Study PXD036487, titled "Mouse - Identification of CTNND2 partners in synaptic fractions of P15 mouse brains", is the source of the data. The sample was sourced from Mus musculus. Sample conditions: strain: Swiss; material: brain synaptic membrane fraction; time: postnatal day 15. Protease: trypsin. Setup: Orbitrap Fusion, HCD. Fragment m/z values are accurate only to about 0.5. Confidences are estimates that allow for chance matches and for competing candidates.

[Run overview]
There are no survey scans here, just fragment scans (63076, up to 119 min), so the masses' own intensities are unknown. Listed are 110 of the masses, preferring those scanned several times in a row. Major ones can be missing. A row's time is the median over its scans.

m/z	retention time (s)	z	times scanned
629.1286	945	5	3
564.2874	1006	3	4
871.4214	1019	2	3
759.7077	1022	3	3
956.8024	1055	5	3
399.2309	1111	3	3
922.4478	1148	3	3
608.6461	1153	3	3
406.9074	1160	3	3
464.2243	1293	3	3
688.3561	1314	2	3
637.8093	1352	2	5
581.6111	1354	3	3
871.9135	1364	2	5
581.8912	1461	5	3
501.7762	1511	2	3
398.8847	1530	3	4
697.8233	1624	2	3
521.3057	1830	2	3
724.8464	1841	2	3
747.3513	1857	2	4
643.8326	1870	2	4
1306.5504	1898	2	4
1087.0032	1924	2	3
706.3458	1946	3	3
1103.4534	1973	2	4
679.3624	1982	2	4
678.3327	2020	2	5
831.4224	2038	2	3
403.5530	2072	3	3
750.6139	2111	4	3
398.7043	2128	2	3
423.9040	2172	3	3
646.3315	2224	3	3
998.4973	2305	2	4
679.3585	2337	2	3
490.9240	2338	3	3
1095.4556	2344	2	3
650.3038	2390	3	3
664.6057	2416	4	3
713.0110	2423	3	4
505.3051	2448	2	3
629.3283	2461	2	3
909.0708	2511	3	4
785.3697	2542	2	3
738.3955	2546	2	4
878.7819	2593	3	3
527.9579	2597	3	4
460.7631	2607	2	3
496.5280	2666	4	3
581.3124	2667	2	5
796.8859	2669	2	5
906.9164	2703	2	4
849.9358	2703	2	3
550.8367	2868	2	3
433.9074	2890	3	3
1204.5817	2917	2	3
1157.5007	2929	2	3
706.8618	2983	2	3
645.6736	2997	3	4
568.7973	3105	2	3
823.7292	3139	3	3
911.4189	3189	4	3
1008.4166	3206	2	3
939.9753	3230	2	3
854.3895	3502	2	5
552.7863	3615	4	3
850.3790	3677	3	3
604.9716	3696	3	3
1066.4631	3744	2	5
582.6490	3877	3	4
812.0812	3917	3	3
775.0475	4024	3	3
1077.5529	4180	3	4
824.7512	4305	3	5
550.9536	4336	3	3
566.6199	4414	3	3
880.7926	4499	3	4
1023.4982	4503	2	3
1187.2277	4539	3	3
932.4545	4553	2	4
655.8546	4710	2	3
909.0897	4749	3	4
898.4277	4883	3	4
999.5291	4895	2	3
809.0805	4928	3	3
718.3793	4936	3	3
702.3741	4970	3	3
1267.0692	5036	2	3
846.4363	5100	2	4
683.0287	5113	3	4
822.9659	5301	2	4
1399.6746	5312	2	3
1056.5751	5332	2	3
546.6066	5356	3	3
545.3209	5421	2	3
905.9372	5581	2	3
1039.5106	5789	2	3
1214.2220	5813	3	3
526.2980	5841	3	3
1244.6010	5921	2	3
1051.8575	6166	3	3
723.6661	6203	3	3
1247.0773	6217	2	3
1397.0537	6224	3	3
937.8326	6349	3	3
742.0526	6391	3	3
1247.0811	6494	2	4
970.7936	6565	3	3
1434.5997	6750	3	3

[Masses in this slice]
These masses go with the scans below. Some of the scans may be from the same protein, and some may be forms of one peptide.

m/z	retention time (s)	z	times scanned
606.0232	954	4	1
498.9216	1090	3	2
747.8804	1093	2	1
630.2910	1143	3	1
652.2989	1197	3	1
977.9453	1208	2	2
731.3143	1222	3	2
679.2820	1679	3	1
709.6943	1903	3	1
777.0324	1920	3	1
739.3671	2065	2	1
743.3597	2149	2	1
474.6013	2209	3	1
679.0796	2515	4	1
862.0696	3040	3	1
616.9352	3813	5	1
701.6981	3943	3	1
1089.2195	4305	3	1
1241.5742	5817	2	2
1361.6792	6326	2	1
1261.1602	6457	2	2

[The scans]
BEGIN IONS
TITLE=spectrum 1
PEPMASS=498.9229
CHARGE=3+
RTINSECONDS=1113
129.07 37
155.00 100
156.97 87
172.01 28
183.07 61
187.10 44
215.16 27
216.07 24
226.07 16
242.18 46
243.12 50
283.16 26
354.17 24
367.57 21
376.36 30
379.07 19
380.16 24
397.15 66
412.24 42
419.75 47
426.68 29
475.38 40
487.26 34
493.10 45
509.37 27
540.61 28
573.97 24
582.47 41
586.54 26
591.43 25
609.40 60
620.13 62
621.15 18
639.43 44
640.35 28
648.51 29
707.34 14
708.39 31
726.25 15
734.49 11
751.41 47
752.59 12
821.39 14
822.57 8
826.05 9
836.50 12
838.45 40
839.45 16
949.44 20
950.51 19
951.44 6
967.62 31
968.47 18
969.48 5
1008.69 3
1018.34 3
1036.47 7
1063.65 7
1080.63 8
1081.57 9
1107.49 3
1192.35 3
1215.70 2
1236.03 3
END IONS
Annotation: y3 +HQL at 397.15; y6 +PKE at 751.41; y6 2+ at 376.36; y7 +S at 838.45; y7 2+ at 419.75; y8 +E at 967.62; y10 2+ +TI at 591.43; y11 2+ +G at 620.13; y12 2+ +G at 648.51; y2-H2O at 242.18; y3-H2O at 379.07; y3-NH3 at 380.16; y7-NH3 at 821.39; y8-H2O at 949.44; y9-NH3 at 1063.65; b2-NH3 at 183.07; b8-H2O at 726.25; b9-H2O 2+ at 412.24; b12-H2O 2+ at 609.40; a2 at 172.01; y9 2+ or b11-H2O 2+ at 540.61; precursor-H2O 3+ at 493.10; y6 M+1 at 752.59; y7-NH3 M+1 at 822.57; y7 M+1 at 839.45; y8 M+1 at 968.47
First choice: QAGGTIESPKEHQL 99%
Protein: Pcdh9 protein (Pcdh9, B2RXR7)

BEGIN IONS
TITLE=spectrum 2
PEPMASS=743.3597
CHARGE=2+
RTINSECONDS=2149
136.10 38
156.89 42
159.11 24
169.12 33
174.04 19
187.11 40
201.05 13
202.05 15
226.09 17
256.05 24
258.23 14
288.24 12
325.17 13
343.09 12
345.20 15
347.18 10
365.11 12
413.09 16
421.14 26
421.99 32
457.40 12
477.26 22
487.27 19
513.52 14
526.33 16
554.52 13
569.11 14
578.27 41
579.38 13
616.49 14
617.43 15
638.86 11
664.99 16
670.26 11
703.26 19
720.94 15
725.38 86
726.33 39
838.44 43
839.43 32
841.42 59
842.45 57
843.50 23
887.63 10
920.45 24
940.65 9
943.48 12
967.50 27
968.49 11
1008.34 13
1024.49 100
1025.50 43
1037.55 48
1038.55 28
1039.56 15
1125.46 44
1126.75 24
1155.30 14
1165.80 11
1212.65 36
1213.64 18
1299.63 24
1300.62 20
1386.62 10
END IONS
Annotation: y4 at 477.26; y5 +T at 578.27; y6 +F at 725.38; y7 +I at 838.44; y8 +E at 967.50; y9 +G at 1024.49; y10 +T at 1125.46; y11 +S at 1212.65; y12 +S at 1299.63; y13 +S at 1386.62; b2 +VS at 187.11; b2-H2O at 169.12; b3-H2O at 256.05; b4-H2O at 343.09; a2 at 159.11; y5 M+1 at 579.38; y6 M+1 at 726.33; y8 M+1 at 968.49; y9 M+1 at 1025.50; y11 M+1 at 1213.64; y12 M+1 at 1300.62
First choice: VSSSTGEIFTTSNR 99%
Protein: Pcdh9 protein (Pcdh9, B2RXR7)

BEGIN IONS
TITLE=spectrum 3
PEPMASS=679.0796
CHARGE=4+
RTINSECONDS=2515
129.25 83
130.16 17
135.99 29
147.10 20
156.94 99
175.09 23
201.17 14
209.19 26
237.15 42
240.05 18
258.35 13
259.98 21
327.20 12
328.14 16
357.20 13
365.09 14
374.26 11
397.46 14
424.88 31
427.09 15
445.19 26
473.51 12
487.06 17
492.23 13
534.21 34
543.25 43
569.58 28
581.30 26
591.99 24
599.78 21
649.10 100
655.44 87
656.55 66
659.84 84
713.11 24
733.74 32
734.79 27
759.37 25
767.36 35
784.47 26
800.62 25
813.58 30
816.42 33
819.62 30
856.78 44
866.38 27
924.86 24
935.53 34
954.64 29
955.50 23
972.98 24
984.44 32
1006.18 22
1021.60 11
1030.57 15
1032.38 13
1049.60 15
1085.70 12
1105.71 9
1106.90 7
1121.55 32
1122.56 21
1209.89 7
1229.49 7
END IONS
Annotation: y1 +K at 147.10; y2 +L at 259.98; y3 +N at 374.26; y4 +A at 445.19; y6 +PL at 655.44; y9 +ADI at 954.64; y10 +M at 1085.70; y16 2+ at 856.78; y17 2+ +H at 924.86; y23 3+ at 819.62; b18 2+ at 972.98; b18 3+ at 649.10; y3-NH3 at 357.20; b9-NH3 at 984.44; b2 2+ or y1-H2O at 129.25; y10 2+ or b15 3+ at 543.25; Y immonium at 135.99
First choice: KQYGSNEGHFNNGGHMADIPLANLK as its M+1 isotope 98%
Protein: Pcdh9 protein (Pcdh9, B2RXR7)

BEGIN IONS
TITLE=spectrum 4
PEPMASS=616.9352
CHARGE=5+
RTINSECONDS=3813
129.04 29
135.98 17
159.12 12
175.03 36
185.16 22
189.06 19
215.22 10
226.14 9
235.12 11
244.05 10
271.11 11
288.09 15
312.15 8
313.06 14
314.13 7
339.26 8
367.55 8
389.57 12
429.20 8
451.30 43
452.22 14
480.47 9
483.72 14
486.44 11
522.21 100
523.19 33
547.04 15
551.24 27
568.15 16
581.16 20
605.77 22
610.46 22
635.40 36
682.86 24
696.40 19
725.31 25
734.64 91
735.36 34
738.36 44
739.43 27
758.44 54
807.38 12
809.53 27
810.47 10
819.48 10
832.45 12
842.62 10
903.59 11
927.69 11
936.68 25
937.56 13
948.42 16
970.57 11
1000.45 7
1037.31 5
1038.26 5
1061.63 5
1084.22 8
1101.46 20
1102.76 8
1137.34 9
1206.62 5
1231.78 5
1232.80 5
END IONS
Annotation: y1 +R at 175.03; y2 +I at 288.09; y3 +Y at 451.30; y3 2+ at 226.14; y4 +A at 522.21; y5 +I at 635.40; y6 +C at 738.36; y7 +A at 809.53; b6 2+ at 339.26; b11 at 1231.78; b15 3+ at 568.15; b20 2+ at 1101.46; b20 3+ at 734.64; b3-H2O at 312.15; b3-NH3 at 313.06; b15-H2O 2+ at 842.62; y2-NH3 or b5 2+ at 271.11; b21 3+ or y14 2+ at 758.44; Y immonium at 135.98; y3 M+1 at 452.22; y4 M+1 at 523.19; y6 M+1 at 739.43; y7 M+1 at 810.47; b11 M+1 at 1232.80
First choice: SNKPIHTIILNPHVHLVGDDAACIAYIR 99%
Protein: Calcium/calmodulin-dependent protein kinase type II subunit delta (Camk2d, Q6PHZ2)

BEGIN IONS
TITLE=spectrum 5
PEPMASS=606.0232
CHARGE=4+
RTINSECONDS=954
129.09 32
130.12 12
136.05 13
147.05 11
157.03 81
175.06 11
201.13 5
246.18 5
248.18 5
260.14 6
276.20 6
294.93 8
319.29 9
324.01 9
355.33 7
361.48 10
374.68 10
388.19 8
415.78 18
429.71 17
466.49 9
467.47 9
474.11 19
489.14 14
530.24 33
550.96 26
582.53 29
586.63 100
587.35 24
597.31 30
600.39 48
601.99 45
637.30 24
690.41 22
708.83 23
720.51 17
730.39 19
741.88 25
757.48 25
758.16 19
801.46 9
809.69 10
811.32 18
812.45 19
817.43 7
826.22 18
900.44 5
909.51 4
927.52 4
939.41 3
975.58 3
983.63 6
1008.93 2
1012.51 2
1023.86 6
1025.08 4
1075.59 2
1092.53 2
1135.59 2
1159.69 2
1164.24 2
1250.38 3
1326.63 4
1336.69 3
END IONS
Annotation: y1 +K at 147.05; y2 +T at 248.18; y6 at 637.30; y6 2+ at 319.29; y9 +SSQ at 939.41; y11 2+ +EC at 586.63; y14 2+ +SAS at 708.83; b5 2+ at 260.14; b7 2+ +SD at 361.48; b8 2+ +H at 429.71; b10 +FS at 1092.53; b11 2+ +A at 582.53; b12 +S at 1250.38; b13 2+ +E at 690.41; b14 2+ +C at 741.88; b10-NH3 at 1075.59; a1 or y1-H2O at 129.09
First choice: RSSTSSDHFSASECSSQGGFKTK 99%
Protein: Pcdh9 protein (Pcdh9, B2RXR7)

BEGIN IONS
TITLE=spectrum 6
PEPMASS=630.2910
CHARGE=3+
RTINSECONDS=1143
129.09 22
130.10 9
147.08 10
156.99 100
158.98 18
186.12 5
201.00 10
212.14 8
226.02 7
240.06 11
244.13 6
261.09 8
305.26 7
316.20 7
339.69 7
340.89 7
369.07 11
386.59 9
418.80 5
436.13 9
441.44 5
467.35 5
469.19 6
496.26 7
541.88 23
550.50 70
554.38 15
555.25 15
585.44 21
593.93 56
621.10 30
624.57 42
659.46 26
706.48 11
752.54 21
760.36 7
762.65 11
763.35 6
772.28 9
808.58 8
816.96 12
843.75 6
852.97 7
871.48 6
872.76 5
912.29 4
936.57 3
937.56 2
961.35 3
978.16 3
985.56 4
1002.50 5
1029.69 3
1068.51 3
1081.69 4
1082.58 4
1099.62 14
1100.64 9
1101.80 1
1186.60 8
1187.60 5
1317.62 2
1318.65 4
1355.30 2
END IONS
Annotation: y1 +K at 147.08; y2 +N at 261.09; y5 2+ +NKQ at 316.20; y6 +E at 760.36; y8 +NQ at 1002.50; y9 +P at 1099.62; y9 2+ at 550.50; y10 +S at 1186.60; y10 2+ at 593.93; y11 +M at 1317.62; y11 2+ at 659.46; y12 2+ +W at 752.54; y13 2+ +E at 816.96; b2 +QG at 186.12; y2-NH3 at 244.13; y7-NH3 at 871.48; y8-NH3 at 985.56; y9-NH3 at 1082.58; b3-NH3 at 240.06; b4-NH3 at 369.07; b5-H2O at 554.38; b5-NH3 at 555.25; b7-H2O at 772.28; b11-H2O 2+ at 621.10; y1-H2O or b3 2+ at 129.09; precursor-H2O 3+ at 624.57; W immonium at 158.98; y9 M+1 at 1100.64; y10 M+1 at 1187.60
First choice: QGAEWMSPNQENKQNK 99%
Protein: Pcdh9 protein (Pcdh9, B2RXR7)

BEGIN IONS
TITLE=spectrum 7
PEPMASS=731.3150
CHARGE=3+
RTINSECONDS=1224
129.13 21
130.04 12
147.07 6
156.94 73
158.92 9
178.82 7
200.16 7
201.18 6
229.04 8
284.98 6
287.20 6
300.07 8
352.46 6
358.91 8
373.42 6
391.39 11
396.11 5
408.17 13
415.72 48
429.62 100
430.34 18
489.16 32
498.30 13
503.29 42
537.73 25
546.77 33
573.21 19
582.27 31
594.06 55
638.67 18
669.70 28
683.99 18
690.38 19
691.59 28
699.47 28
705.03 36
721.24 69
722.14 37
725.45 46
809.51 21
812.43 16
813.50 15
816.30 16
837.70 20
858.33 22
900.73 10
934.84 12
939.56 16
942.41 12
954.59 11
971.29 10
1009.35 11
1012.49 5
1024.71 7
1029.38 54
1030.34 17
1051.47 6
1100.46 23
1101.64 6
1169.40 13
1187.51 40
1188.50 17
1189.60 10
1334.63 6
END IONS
Compared with scan 5, the neutral mass is about 229.14 Da lighter. The peaks in common include scan 5's b8 2+, b11 2+, b13 2+ and y1. Moved by the same mass, divided by the ion's charge: scan 5's y6 to 408.17 (y4 here), y14 2+ to 594.06 (y12 2+ here).
Annotation: y1 +K at 147.07; y4 +GGF at 408.17; y9 at 942.41; y10 +S at 1029.38; y11 +A at 1100.46; y12 +S at 1187.51; y12 2+ at 594.06; y13 +F at 1334.63; y16 2+ +SDH at 837.70; b7 at 721.24; b8 +H at 858.33; b8 2+ at 429.62; b9 2+ +F at 503.29; b10 2+ +S at 546.77; b11 2+ +A at 582.27; b13 2+ +SE at 690.38; y20-H2O 2+ at 1009.35; b10-H2O 2+ at 537.73; b11-H2O 2+ at 573.21; a1 at 129.13; precursor-H2O 3+ at 725.45; b7 M+1 at 722.14; y10 M+1 at 1030.34; y11 M+1 at 1101.64; y12 M+1 at 1188.50
First choice: RSSTSSDHFSASECSSQGGFK 99%
Protein: Pcdh9 protein (Pcdh9, B2RXR7)

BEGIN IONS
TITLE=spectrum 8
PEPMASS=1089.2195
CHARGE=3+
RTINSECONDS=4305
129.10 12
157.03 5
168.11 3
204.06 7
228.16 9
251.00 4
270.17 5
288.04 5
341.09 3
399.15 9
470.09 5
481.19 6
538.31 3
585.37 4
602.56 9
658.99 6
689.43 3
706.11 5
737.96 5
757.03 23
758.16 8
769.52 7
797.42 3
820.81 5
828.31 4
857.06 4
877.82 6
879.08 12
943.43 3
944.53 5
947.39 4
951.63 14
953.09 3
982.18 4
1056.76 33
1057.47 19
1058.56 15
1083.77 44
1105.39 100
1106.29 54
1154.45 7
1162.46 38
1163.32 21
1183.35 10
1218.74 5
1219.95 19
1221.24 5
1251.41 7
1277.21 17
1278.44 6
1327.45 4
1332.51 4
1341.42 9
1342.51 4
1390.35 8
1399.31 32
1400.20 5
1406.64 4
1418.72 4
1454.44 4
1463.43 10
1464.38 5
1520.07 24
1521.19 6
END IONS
Annotation: y8 2+ at 481.19; y10 2+ +EL at 602.56; y11 2+ +I at 658.99; y14 2+ +QPV at 820.81; y16 2+ +FN at 951.63; y18 2+ +PI at 1056.76; y19 2+ +P at 1105.39; y20 2+ +N at 1162.46; y21 2+ +D at 1219.95; y23 2+ +EN at 1341.42; y25 2+ +ED at 1463.43; y26 2+ +L at 1520.07; b2 +VK at 228.16; b3 +L at 341.09; b4 +E at 470.09; b5 +D at 585.37; b7 +EN at 828.31; b9 +DN at 1057.47; b10 +P at 1154.45; b11 +P at 1251.41; y8-NH3 at 944.53; b9 M+1 at 1058.56
First choice: VKLEDENDNPPIFNQPVIELSVSENNRR 99%
Protein: Pcdh9 protein (Pcdh9, B2RXR7)

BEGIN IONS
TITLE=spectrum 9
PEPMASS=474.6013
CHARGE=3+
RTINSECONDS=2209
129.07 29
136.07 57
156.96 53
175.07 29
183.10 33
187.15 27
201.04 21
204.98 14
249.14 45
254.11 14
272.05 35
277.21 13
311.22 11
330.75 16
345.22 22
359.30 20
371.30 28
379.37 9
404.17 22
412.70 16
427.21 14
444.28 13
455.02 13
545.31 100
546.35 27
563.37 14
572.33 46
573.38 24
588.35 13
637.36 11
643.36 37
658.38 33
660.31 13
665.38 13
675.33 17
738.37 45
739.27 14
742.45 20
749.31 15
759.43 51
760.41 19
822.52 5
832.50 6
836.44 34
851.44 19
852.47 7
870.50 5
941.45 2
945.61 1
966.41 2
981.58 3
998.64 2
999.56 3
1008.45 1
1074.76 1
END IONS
Annotation: y1 +R at 175.07; y3 +TK at 404.17; y5 +PA at 572.33; y6 +A at 643.36; y7 +V at 742.45; y8 +Q at 870.50; y9 +A at 941.45; y10 +G at 998.64; b2 +YI at 277.21; y10-NH3 at 981.58; b8-H2O at 832.50; a2 at 249.14; a8 at 822.52; y8-NH3 2+ or y8-H2O 2+ at 427.21; Y immonium at 136.07
First choice: YIFGAQVAPATKR 99%
Protein: Pcdh9 protein (Pcdh9, B2RXR7)

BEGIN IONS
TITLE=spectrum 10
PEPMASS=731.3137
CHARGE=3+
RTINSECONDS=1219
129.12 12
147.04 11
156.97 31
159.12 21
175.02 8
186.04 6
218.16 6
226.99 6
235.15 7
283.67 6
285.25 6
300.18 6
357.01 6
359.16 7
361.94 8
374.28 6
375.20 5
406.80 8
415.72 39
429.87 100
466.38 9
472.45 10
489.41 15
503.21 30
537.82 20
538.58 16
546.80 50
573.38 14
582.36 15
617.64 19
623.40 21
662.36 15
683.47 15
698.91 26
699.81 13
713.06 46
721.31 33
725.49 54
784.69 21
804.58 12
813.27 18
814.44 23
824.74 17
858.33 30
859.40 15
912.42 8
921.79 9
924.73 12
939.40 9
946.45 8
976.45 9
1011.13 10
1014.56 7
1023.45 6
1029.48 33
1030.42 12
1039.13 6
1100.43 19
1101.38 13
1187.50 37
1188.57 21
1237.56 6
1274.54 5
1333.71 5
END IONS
The same precursor as scan 7 and at about the same time. Shared peaks include scan 7's b8 2+, b9 2+, b10 2+, b11 2+, y1, y10, y11 and y12.
Annotation: y1 +K at 147.04; y6 at 623.40; y8 +CS at 813.27; y10 +SE at 1029.48; y11 +A at 1100.43; y12 +S at 1187.50; b7 at 721.31; b8 +H at 858.33; b8 2+ at 429.87; b9 2+ +F at 503.21; b10 2+ +S at 546.80; b11 2+ +A at 582.36; b18 2+ at 921.79; b20 2+ +GF at 1023.45; b10-H2O 2+ at 537.82; b11-H2O 2+ at 573.38; b18-H2O 2+ at 912.42; b20-H2O 2+ at 1014.56; a1 or y1-H2O at 129.12; precursor-H2O 3+ at 725.49; b8 M+1 at 859.40; y10 M+1 at 1030.42; y11 M+1 at 1101.38; y12 M+1 at 1188.57
First choice: RSSTSSDHFSASECSSQGGFK 90%
Protein: Pcdh9 protein (Pcdh9, B2RXR7)

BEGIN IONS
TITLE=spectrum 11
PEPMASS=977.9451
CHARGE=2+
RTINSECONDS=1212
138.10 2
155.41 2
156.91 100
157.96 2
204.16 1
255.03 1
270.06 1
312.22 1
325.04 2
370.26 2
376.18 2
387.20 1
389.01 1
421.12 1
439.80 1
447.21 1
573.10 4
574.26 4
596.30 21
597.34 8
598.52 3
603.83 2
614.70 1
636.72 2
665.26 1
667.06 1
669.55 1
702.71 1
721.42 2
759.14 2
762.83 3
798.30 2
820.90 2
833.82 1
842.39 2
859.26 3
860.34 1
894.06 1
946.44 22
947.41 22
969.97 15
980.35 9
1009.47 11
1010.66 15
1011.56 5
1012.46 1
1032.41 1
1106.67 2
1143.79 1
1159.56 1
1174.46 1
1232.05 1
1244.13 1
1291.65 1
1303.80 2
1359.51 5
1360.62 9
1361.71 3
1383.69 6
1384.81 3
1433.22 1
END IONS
Annotation: y6 at 596.30; y8 +SD at 798.30; y10 +PN at 1009.47; b5 at 573.10; b9 at 946.44; b13 at 1359.51; y1-H2O at 156.91; y6 M+1 at 597.34
First choice: RTEADGNSDPNSDGPLGPR 90%
Protein: Pcdh9 protein (Pcdh9, B2RXR7)

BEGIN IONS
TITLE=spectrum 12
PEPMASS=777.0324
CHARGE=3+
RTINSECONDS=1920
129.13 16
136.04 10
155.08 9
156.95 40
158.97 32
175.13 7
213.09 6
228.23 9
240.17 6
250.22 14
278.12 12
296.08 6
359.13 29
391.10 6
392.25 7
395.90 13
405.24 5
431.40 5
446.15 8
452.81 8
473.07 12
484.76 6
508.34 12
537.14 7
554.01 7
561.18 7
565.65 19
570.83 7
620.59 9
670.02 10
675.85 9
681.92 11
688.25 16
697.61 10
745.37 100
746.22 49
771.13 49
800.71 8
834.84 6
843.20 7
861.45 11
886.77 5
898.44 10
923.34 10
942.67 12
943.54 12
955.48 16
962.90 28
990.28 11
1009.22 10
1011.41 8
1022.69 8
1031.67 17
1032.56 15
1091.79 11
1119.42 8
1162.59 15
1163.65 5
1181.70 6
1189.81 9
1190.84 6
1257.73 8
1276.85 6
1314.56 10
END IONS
Annotation: y3 +PDK at 359.13; y4 +S at 446.15; y8 at 923.34; y11 +DEF at 1314.56; y16 2+ at 962.90; y17 2+ +H at 1031.67; y17 3+ at 688.25; b2 +GP at 155.08; b4 +LH at 405.24; b7 2+ +TRQ at 395.90; b9 2+ +PQ at 508.34; b10 2+ +D at 565.65; b14 2+ at 843.20; b16 2+ +QA at 942.67; y1-H2O at 129.13; y17-H2O 2+ at 1022.69; b3-H2O at 250.22; a3 at 240.17; precursor-H2O 3+ at 771.13; Y immonium at 136.04
First choice: GPLHTRQPQDEFYDQASPDK 99%
Protein: Pcdh9 protein (Pcdh9, B2RXR7)

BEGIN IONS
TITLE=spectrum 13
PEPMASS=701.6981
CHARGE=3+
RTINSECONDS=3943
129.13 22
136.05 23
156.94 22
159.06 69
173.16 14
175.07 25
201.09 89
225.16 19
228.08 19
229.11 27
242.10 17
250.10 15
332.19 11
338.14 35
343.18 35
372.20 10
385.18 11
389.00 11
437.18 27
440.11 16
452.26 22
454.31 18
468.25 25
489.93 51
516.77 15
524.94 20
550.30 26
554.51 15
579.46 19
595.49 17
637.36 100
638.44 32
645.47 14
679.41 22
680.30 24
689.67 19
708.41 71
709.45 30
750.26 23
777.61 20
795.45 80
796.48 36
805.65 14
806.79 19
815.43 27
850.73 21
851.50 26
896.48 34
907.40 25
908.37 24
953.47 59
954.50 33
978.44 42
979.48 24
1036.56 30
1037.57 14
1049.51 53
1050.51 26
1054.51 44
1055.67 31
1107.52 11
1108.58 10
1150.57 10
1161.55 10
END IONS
Annotation: y1 +R at 175.07; y2 +Y at 338.14; y3 +V at 437.18; y4 +L at 550.30; y5 +S at 637.36; y6 +A at 708.41; y7 +S at 795.45; y8 +T at 896.48; y9 +G at 953.47; y10 +T at 1054.51; b2 +DL at 229.11; b3 +N at 343.18; b6 +ISH at 680.30; b8 +IN at 907.40; b8 2+ at 454.31; b9 +A at 978.44; b9 2+ at 489.93; b10 +A at 1049.51; b11 +T at 1150.57; b16 2+ at 777.61; y10-H2O at 1036.56; y11-H2O at 1107.52; y16-H2O 2+ at 815.43; b12-H2O 2+ at 595.49; a2 at 201.09; Y immonium at 136.05; y5 M+1 at 638.44; y6 M+1 at 709.45; y7 M+1 at 796.48; y9 M+1 at 954.50; b9 M+1 at 979.48; y10-H2O M+1 at 1037.57; b10 M+1 at 1050.51; y10 M+1 at 1055.67
First choice: DLNISHINAATGTSASLVYR 99%
Protein: Pcdh9 protein (Pcdh9, B2RXR7)

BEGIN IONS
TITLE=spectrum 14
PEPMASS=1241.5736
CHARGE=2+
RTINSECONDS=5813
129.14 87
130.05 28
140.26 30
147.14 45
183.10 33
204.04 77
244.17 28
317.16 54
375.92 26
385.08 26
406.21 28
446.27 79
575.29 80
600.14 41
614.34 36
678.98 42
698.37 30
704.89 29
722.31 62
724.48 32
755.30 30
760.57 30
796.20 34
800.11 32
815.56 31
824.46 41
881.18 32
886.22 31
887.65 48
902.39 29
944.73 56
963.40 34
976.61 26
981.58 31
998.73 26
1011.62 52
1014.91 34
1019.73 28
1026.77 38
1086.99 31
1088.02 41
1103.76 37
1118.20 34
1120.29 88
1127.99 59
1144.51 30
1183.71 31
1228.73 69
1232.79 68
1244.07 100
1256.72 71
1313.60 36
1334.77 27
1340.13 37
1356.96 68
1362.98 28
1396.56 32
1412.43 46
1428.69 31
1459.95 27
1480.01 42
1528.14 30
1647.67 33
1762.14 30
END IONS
Annotation: y1 +K at 147.14; y2 +G at 204.04; y3 +L at 317.16; y4 +E at 446.27; y5 +E at 575.29; y6 +F at 722.31; y8 +QL at 963.40; b9 at 1011.62; b11 2+ +TD at 614.34; b12 2+ +E at 678.98; b13 2+ +Y at 760.57; b14 +Q at 1647.67; b14 2+ at 824.46; y1-H2O at 129.14; b2-H2O at 183.10; b4-H2O at 385.08; precursor-H2O 2+ at 1232.79
First choice: [Acetyl]-ASTTTCTRFTDEYQLFEELGK 99%
Protein: Calcium/calmodulin-dependent protein kinase type II subunit delta (Camk2d, Q6PHZ2)

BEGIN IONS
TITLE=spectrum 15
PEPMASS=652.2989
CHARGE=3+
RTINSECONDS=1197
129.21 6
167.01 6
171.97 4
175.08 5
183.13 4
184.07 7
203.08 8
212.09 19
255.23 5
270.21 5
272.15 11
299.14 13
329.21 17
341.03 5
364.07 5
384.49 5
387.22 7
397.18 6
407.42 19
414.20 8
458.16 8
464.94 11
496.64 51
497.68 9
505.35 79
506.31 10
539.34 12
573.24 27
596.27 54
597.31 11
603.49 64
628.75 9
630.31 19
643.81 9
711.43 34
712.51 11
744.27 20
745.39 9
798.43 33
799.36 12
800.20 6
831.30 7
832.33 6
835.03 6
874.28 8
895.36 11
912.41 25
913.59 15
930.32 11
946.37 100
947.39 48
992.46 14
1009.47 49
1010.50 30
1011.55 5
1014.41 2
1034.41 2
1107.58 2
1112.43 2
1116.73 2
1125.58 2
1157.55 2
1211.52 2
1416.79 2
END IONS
The same neutral mass as scan 11, in a different charge state and at about the same time. Recurring here: scan 11's b5, b9, y6, y8 and y10.
Annotation: y1 +R at 175.08; y2 +P at 272.15; y3 +G at 329.21; y5 +PL at 539.34; y5 2+ at 270.21; y6 +G at 596.27; y6 2+ at 299.14; y7 +D at 711.43; y8 +S at 798.43; y9 +N at 912.41; y10 +P at 1009.47; y10 2+ at 505.35; y12 +SD at 1211.52; b3 +RTE at 387.22; b4 +A at 458.16; b5 +D at 573.24; b6 +G at 630.31; b7 +N at 744.27; b8 +S at 831.30; b9 +D at 946.37; b11 +PN at 1157.55; y2-NH3 at 255.23; y10-NH3 at 992.46; y11-NH3 at 1107.58; b9-H2O 2+ at 464.94; a1 at 129.21; y6 M+1 at 597.31; y7 M+1 at 712.51; b7 M+1 at 745.39; y8 M+1 at 799.36; y9 M+1 at 913.59; b9 M+1 at 947.39; y10 M+1 at 1010.50
First choice: RTEADGNSDPNSDGPLGPR 99%
Protein: Pcdh9 protein (Pcdh9, B2RXR7)

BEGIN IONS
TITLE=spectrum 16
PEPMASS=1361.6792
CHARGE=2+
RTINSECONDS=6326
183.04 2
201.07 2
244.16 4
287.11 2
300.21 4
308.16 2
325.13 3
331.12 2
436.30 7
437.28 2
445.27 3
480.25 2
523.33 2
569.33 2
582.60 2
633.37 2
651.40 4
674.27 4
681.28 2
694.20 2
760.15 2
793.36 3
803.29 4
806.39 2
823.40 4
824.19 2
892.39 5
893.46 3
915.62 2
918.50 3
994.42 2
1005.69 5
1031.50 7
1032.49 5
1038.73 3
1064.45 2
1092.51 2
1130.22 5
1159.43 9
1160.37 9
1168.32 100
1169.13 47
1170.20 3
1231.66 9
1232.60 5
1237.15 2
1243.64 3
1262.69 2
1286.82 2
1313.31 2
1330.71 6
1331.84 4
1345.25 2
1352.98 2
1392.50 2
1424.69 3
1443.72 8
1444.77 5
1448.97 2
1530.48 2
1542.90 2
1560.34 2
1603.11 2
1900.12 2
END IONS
Annotation: y2 +PK at 244.16; y4 +NS at 445.27; y6 +ND at 674.27; y7 +E at 803.29; y8 +D at 918.50; y9 +L at 1031.50; y11 +TV at 1231.66; y12 +V at 1330.71; y13 +I at 1443.72; y22 2+ at 1168.32; b3 +DNG at 287.11; b8 at 823.40; y19-H2O 2+ at 1005.69; y22-H2O 2+ at 1159.43; b8-NH3 at 806.39; b9-H2O at 892.39; b11-NH3 at 1092.51; b13-NH3 at 1262.69; y9 M+1 at 1032.49; y11 M+1 at 1232.60; y12 M+1 at 1331.84; y13 M+1 at 1444.77
First choice: DNGTPPLQSQAAVIVTVLDENDNSPK 99%
Protein: Pcdh9 protein (Pcdh9, B2RXR7)

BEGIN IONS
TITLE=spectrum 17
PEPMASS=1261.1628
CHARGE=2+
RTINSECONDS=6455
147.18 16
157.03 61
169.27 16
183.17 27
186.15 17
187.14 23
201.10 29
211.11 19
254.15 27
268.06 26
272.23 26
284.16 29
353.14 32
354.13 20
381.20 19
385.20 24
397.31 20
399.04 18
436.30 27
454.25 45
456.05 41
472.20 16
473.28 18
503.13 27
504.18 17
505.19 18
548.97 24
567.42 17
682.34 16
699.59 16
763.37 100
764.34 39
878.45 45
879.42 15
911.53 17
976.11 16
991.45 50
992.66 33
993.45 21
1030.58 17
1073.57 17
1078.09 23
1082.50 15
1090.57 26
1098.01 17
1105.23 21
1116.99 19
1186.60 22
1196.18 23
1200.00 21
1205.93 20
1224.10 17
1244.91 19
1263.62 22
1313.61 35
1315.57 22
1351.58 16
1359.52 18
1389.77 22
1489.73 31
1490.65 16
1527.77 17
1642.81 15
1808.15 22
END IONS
Annotation: y1 +K at 147.18; y5 at 503.13; y7 +PY at 763.37; y8 +D at 878.45; y9 +L at 991.45; y10 +V at 1090.57; y12 +NF at 1351.58; b3 +AVT at 272.23; b4 +L at 385.20; b5 +S at 472.20; y10-NH3 at 1073.57; b3-H2O at 254.15; b5-H2O at 454.25; b6-H2O at 567.42; y7 M+1 at 764.34; y8 M+1 at 879.42
First choice: AVTLSILNDNENFVLDPYSGVIK 90%
Protein: Pcdh9 protein (Pcdh9, B2RXR7)

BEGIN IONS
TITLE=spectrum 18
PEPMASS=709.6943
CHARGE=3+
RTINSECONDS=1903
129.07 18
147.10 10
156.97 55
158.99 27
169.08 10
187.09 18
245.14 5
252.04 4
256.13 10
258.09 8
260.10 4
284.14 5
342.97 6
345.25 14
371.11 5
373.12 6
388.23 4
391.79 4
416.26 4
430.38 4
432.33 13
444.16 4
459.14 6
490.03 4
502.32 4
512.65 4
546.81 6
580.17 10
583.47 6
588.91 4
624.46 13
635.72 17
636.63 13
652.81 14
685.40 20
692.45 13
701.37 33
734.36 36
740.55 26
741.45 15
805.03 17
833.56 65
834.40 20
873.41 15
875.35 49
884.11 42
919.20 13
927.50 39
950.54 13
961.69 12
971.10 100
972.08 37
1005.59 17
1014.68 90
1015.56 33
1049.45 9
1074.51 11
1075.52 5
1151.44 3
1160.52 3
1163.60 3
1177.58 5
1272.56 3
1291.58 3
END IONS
Annotation: y1 +K at 147.10; y3 +RE at 432.33; y12 2+ at 740.55; y13 2+ +E at 805.03; y14 2+ +G at 833.56; y15 2+ +T at 884.11; y16 2+ +S at 927.50; y17 2+ +S at 971.10; y18 2+ +S at 1014.68; b2 +VS at 187.09; b14 2+ at 734.36; y1-H2O at 129.07; y2-H2O at 258.09; y18-H2O 2+ at 1005.59; b2-H2O at 169.08; b3-H2O at 256.13; b5-H2O at 444.16; b11-H2O 2+ at 546.81; a2 at 158.99
First choice: VSSSTGEIFTTSNRIDREK 99%
Protein: Pcdh9 protein (Pcdh9, B2RXR7)

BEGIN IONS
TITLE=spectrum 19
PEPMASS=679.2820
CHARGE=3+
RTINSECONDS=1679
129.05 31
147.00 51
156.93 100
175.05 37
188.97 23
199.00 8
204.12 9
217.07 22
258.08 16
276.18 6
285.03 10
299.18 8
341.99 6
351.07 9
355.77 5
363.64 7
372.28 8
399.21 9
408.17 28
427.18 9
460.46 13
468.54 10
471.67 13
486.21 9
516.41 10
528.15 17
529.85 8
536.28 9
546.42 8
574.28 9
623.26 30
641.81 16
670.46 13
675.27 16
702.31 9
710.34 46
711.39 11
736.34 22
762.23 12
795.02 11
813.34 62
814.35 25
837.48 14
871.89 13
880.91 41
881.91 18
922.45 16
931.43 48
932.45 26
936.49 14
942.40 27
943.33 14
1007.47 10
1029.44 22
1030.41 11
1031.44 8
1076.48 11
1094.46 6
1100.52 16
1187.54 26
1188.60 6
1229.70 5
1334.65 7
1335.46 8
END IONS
Compared with scan 10, this peptide measures about 156.10 Da lighter. Shared peaks include that scan's y6, y8, y10, y11 and y12. Moved by the same mass: scan 10's b8 to 702.31 (b7 here).
Annotation: y3 +GFK at 351.07; y4 +G at 408.17; y5 +Q at 536.28; y6 +S at 623.26; y7 +S at 710.34; y7 2+ at 355.77; y8 +C at 813.34; y9 +E at 942.40; y9 2+ at 471.67; y10 +S at 1029.44; y11 +A at 1100.52; y12 +S at 1187.54; y13 +F at 1334.65; y14 2+ +H at 736.34; y15 3+ +D at 529.85; y16 2+ +S at 837.48; y17 2+ +S at 880.91; y18 2+ +T at 931.43; b2 +SS at 175.05; b7 at 702.31; b10 +FSA at 1007.47; b11 +S at 1094.46; y1-H2O at 129.05; y18-H2O 2+ at 922.45; b3-H2O at 258.08; y1 or a2 at 147.00; b18 2+ or y17-H2O 2+ at 871.89; b19-H2O 2+ or b9 at 936.49; y7 M+1 at 711.39; y8 M+1 at 814.35; y9 M+1 at 943.33; y10 M+1 at 1030.41; y12 M+1 at 1188.60
First choice: SSTSSDHFSASECSSQGGFK 99%
Protein: Pcdh9 protein (Pcdh9, B2RXR7)

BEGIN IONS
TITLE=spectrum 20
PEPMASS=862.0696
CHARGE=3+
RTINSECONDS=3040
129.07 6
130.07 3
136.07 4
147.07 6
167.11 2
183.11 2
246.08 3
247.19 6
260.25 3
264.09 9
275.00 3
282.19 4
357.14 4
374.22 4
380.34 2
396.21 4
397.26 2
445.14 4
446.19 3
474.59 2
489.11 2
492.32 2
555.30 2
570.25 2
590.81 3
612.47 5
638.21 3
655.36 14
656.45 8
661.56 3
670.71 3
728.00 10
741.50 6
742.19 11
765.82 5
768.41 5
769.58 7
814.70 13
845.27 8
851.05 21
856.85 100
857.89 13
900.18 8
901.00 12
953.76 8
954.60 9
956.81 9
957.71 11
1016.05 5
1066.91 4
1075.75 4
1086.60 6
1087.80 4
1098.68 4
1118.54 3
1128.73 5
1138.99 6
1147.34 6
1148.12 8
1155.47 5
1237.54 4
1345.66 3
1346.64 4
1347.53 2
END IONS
Annotation: y1 +K at 147.07; y2 +L at 260.25; y3 +N at 374.22; y4 +A at 445.14; y6 +PL at 655.36; y7 +I at 768.41; y9 +AD at 954.60; y16 2+ at 856.85; y21 2+ at 1118.54; b16 2+ at 851.05; y1-H2O at 129.07; y3-NH3 at 357.14; b2-NH3 at 275.00; a2 at 264.09; a8 at 845.27; b17-H2O 2+ or b17-NH3 2+ at 900.18; b18-NH3 2+ or b18-H2O 2+ at 956.81; Y immonium at 136.07; y6 M+1 at 656.45
First choice: QYGSNEGHFNNGGHMADIPLANLK 99%
Protein: Pcdh9 protein (Pcdh9, B2RXR7)

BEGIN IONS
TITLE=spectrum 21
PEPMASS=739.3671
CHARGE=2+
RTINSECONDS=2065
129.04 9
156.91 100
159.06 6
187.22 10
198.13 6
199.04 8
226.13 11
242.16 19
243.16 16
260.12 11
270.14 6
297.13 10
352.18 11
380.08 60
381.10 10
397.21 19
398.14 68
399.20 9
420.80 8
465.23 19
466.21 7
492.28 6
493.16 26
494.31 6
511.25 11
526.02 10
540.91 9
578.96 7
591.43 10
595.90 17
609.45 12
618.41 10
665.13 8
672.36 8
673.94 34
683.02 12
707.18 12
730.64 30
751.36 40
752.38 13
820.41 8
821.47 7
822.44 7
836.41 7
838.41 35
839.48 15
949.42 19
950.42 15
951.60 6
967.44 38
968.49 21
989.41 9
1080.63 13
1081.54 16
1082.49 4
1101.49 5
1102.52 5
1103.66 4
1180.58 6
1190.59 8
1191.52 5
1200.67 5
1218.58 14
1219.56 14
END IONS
Against scan 1, this peptide measures about 17.03 Da lighter. Shared peaks include that scan's y3, y6, y7, y8 and y10 2+.
Annotation: y2 +QL at 260.12; y3 +H at 397.21; y6 +PKE at 751.36; y7 +S at 838.41; y8 +E at 967.44; y9 +I at 1080.63; y9 2+ at 540.91; y10 2+ +T at 591.43; b4 at 297.13; b5 +T at 398.14; b6 +I at 511.25; b11 at 1081.54; b12 +H at 1218.58; b13 2+ +Q at 673.94; y2-H2O at 242.16; y7-H2O at 820.41; y8-H2O at 949.42; b5-H2O at 380.08; b6-H2O at 493.16; b12-H2O at 1200.67; a12 at 1190.59; precursor-H2O 2+ at 730.64; b5 M+1 at 399.20; y6 M+1 at 752.38; y7 M+1 at 839.48; y8 M+1 at 968.49; b11 M+1 at 1082.49; b12 M+1 at 1219.56
First choice: [Gln->pyro-Glu]-QAGGTIESPKEHQL 99%
Protein: Pcdh9 protein (Pcdh9, B2RXR7)

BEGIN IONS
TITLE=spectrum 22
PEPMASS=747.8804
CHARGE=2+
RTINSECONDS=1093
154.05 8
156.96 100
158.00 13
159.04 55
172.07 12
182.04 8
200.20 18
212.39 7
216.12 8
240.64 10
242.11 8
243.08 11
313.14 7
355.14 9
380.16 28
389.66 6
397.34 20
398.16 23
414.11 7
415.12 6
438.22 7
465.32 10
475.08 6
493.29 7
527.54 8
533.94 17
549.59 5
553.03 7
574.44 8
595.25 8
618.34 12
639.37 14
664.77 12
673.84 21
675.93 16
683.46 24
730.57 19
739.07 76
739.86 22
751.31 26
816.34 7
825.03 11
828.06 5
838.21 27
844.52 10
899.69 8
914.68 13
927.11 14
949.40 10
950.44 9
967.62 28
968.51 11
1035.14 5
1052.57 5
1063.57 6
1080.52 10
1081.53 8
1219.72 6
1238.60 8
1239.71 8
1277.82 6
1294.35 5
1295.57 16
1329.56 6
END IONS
The same neutral mass as scan 1, in a different charge state and at about the same time. The peaks in common include scan 1's y6, y7 and y8.
Annotation: y6 at 751.31; y7 +S at 838.21; y8 +E at 967.62; y11 +GTI at 1238.60; y12 +G at 1295.57; b2 +QA at 200.20; b12 2+ at 618.34; y2-H2O at 242.11; y2-NH3 at 243.08; y3-NH3 at 380.16; y8-H2O at 949.40; y9-NH3 at 1063.57; y12-H2O at 1277.82; b2-H2O at 182.04; b5-NH3 at 398.16; a2 at 172.07; y3 or b5-H2O at 397.34; b7-H2O or y12-H2O 2+ at 639.37; y9 or b11-H2O at 1080.52; precursor-H2O 2+ at 739.07; y8 M+1 at 968.51; y11 M+1 at 1239.71
First choice: QAGGTIESPKEHQL 99%
Protein: Pcdh9 protein (Pcdh9, B2RXR7)

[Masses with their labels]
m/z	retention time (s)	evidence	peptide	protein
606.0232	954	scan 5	RSSTSSDHFSASECSSQGGFKTK	Pcdh9
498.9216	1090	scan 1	QAGGTIESPKEHQL	Pcdh9
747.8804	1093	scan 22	QAGGTIESPKEHQL	Pcdh9
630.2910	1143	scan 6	QGAEWMSPNQENKQNK	Pcdh9
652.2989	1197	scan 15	RTEADGNSDPNSDGPLGPR	Pcdh9
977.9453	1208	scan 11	RTEADGNSDPNSDGPLGPR	Pcdh9
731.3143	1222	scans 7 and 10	RSSTSSDHFSASECSSQGGFK	Pcdh9
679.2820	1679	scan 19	SSTSSDHFSASECSSQGGFK	Pcdh9
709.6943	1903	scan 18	VSSSTGEIFTTSNRIDREK	Pcdh9
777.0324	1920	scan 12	GPLHTRQPQDEFYDQASPDK	Pcdh9
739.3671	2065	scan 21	[Gln->pyro-Glu]-QAGGTIESPKEHQL	Pcdh9
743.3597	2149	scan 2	VSSSTGEIFTTSNR	Pcdh9
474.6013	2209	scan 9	YIFGAQVAPATKR	Pcdh9
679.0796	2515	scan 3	KQYGSNEGHFNNGGHMADIPLANLK as its M+1 isotope	Pcdh9
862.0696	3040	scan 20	QYGSNEGHFNNGGHMADIPLANLK	Pcdh9
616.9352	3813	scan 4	SNKPIHTIILNPHVHLVGDDAACIAYIR	Camk2d
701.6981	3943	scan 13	DLNISHINAATGTSASLVYR	Pcdh9
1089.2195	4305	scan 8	VKLEDENDNPPIFNQPVIELSVSENNRR	Pcdh9
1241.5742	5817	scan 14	[Acetyl]-ASTTTCTRFTDEYQLFEELGK	Camk2d
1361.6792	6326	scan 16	DNGTPPLQSQAAVIVTVLDENDNSPK	Pcdh9
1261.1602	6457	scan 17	AVTLSILNDNENFVLDPYSGVIK	Pcdh9

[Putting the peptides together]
- Scans 1, 2, 3, 5, 6, 7, 8, 9, 10, 11, 12, 13, 15, 16, 17, 18, 19, 20, 21 and 22: 16 peptides of Pcdh9 protein (Pcdh9, B2RXR7). These scans cover residues 46-65, 78-96, 289-301, 457-484, 546-571, 606-628, 852-867, 983-1044, 1120-1144 and 1148-1161 of its 1161 residues.
- Scans 4 and 14: 2 peptides of Calcium/calmodulin-dependent protein kinase type II subunit delta (Camk2d, Q6PHZ2). These scans cover residues 2-22 and 406-433 of its 499 residues.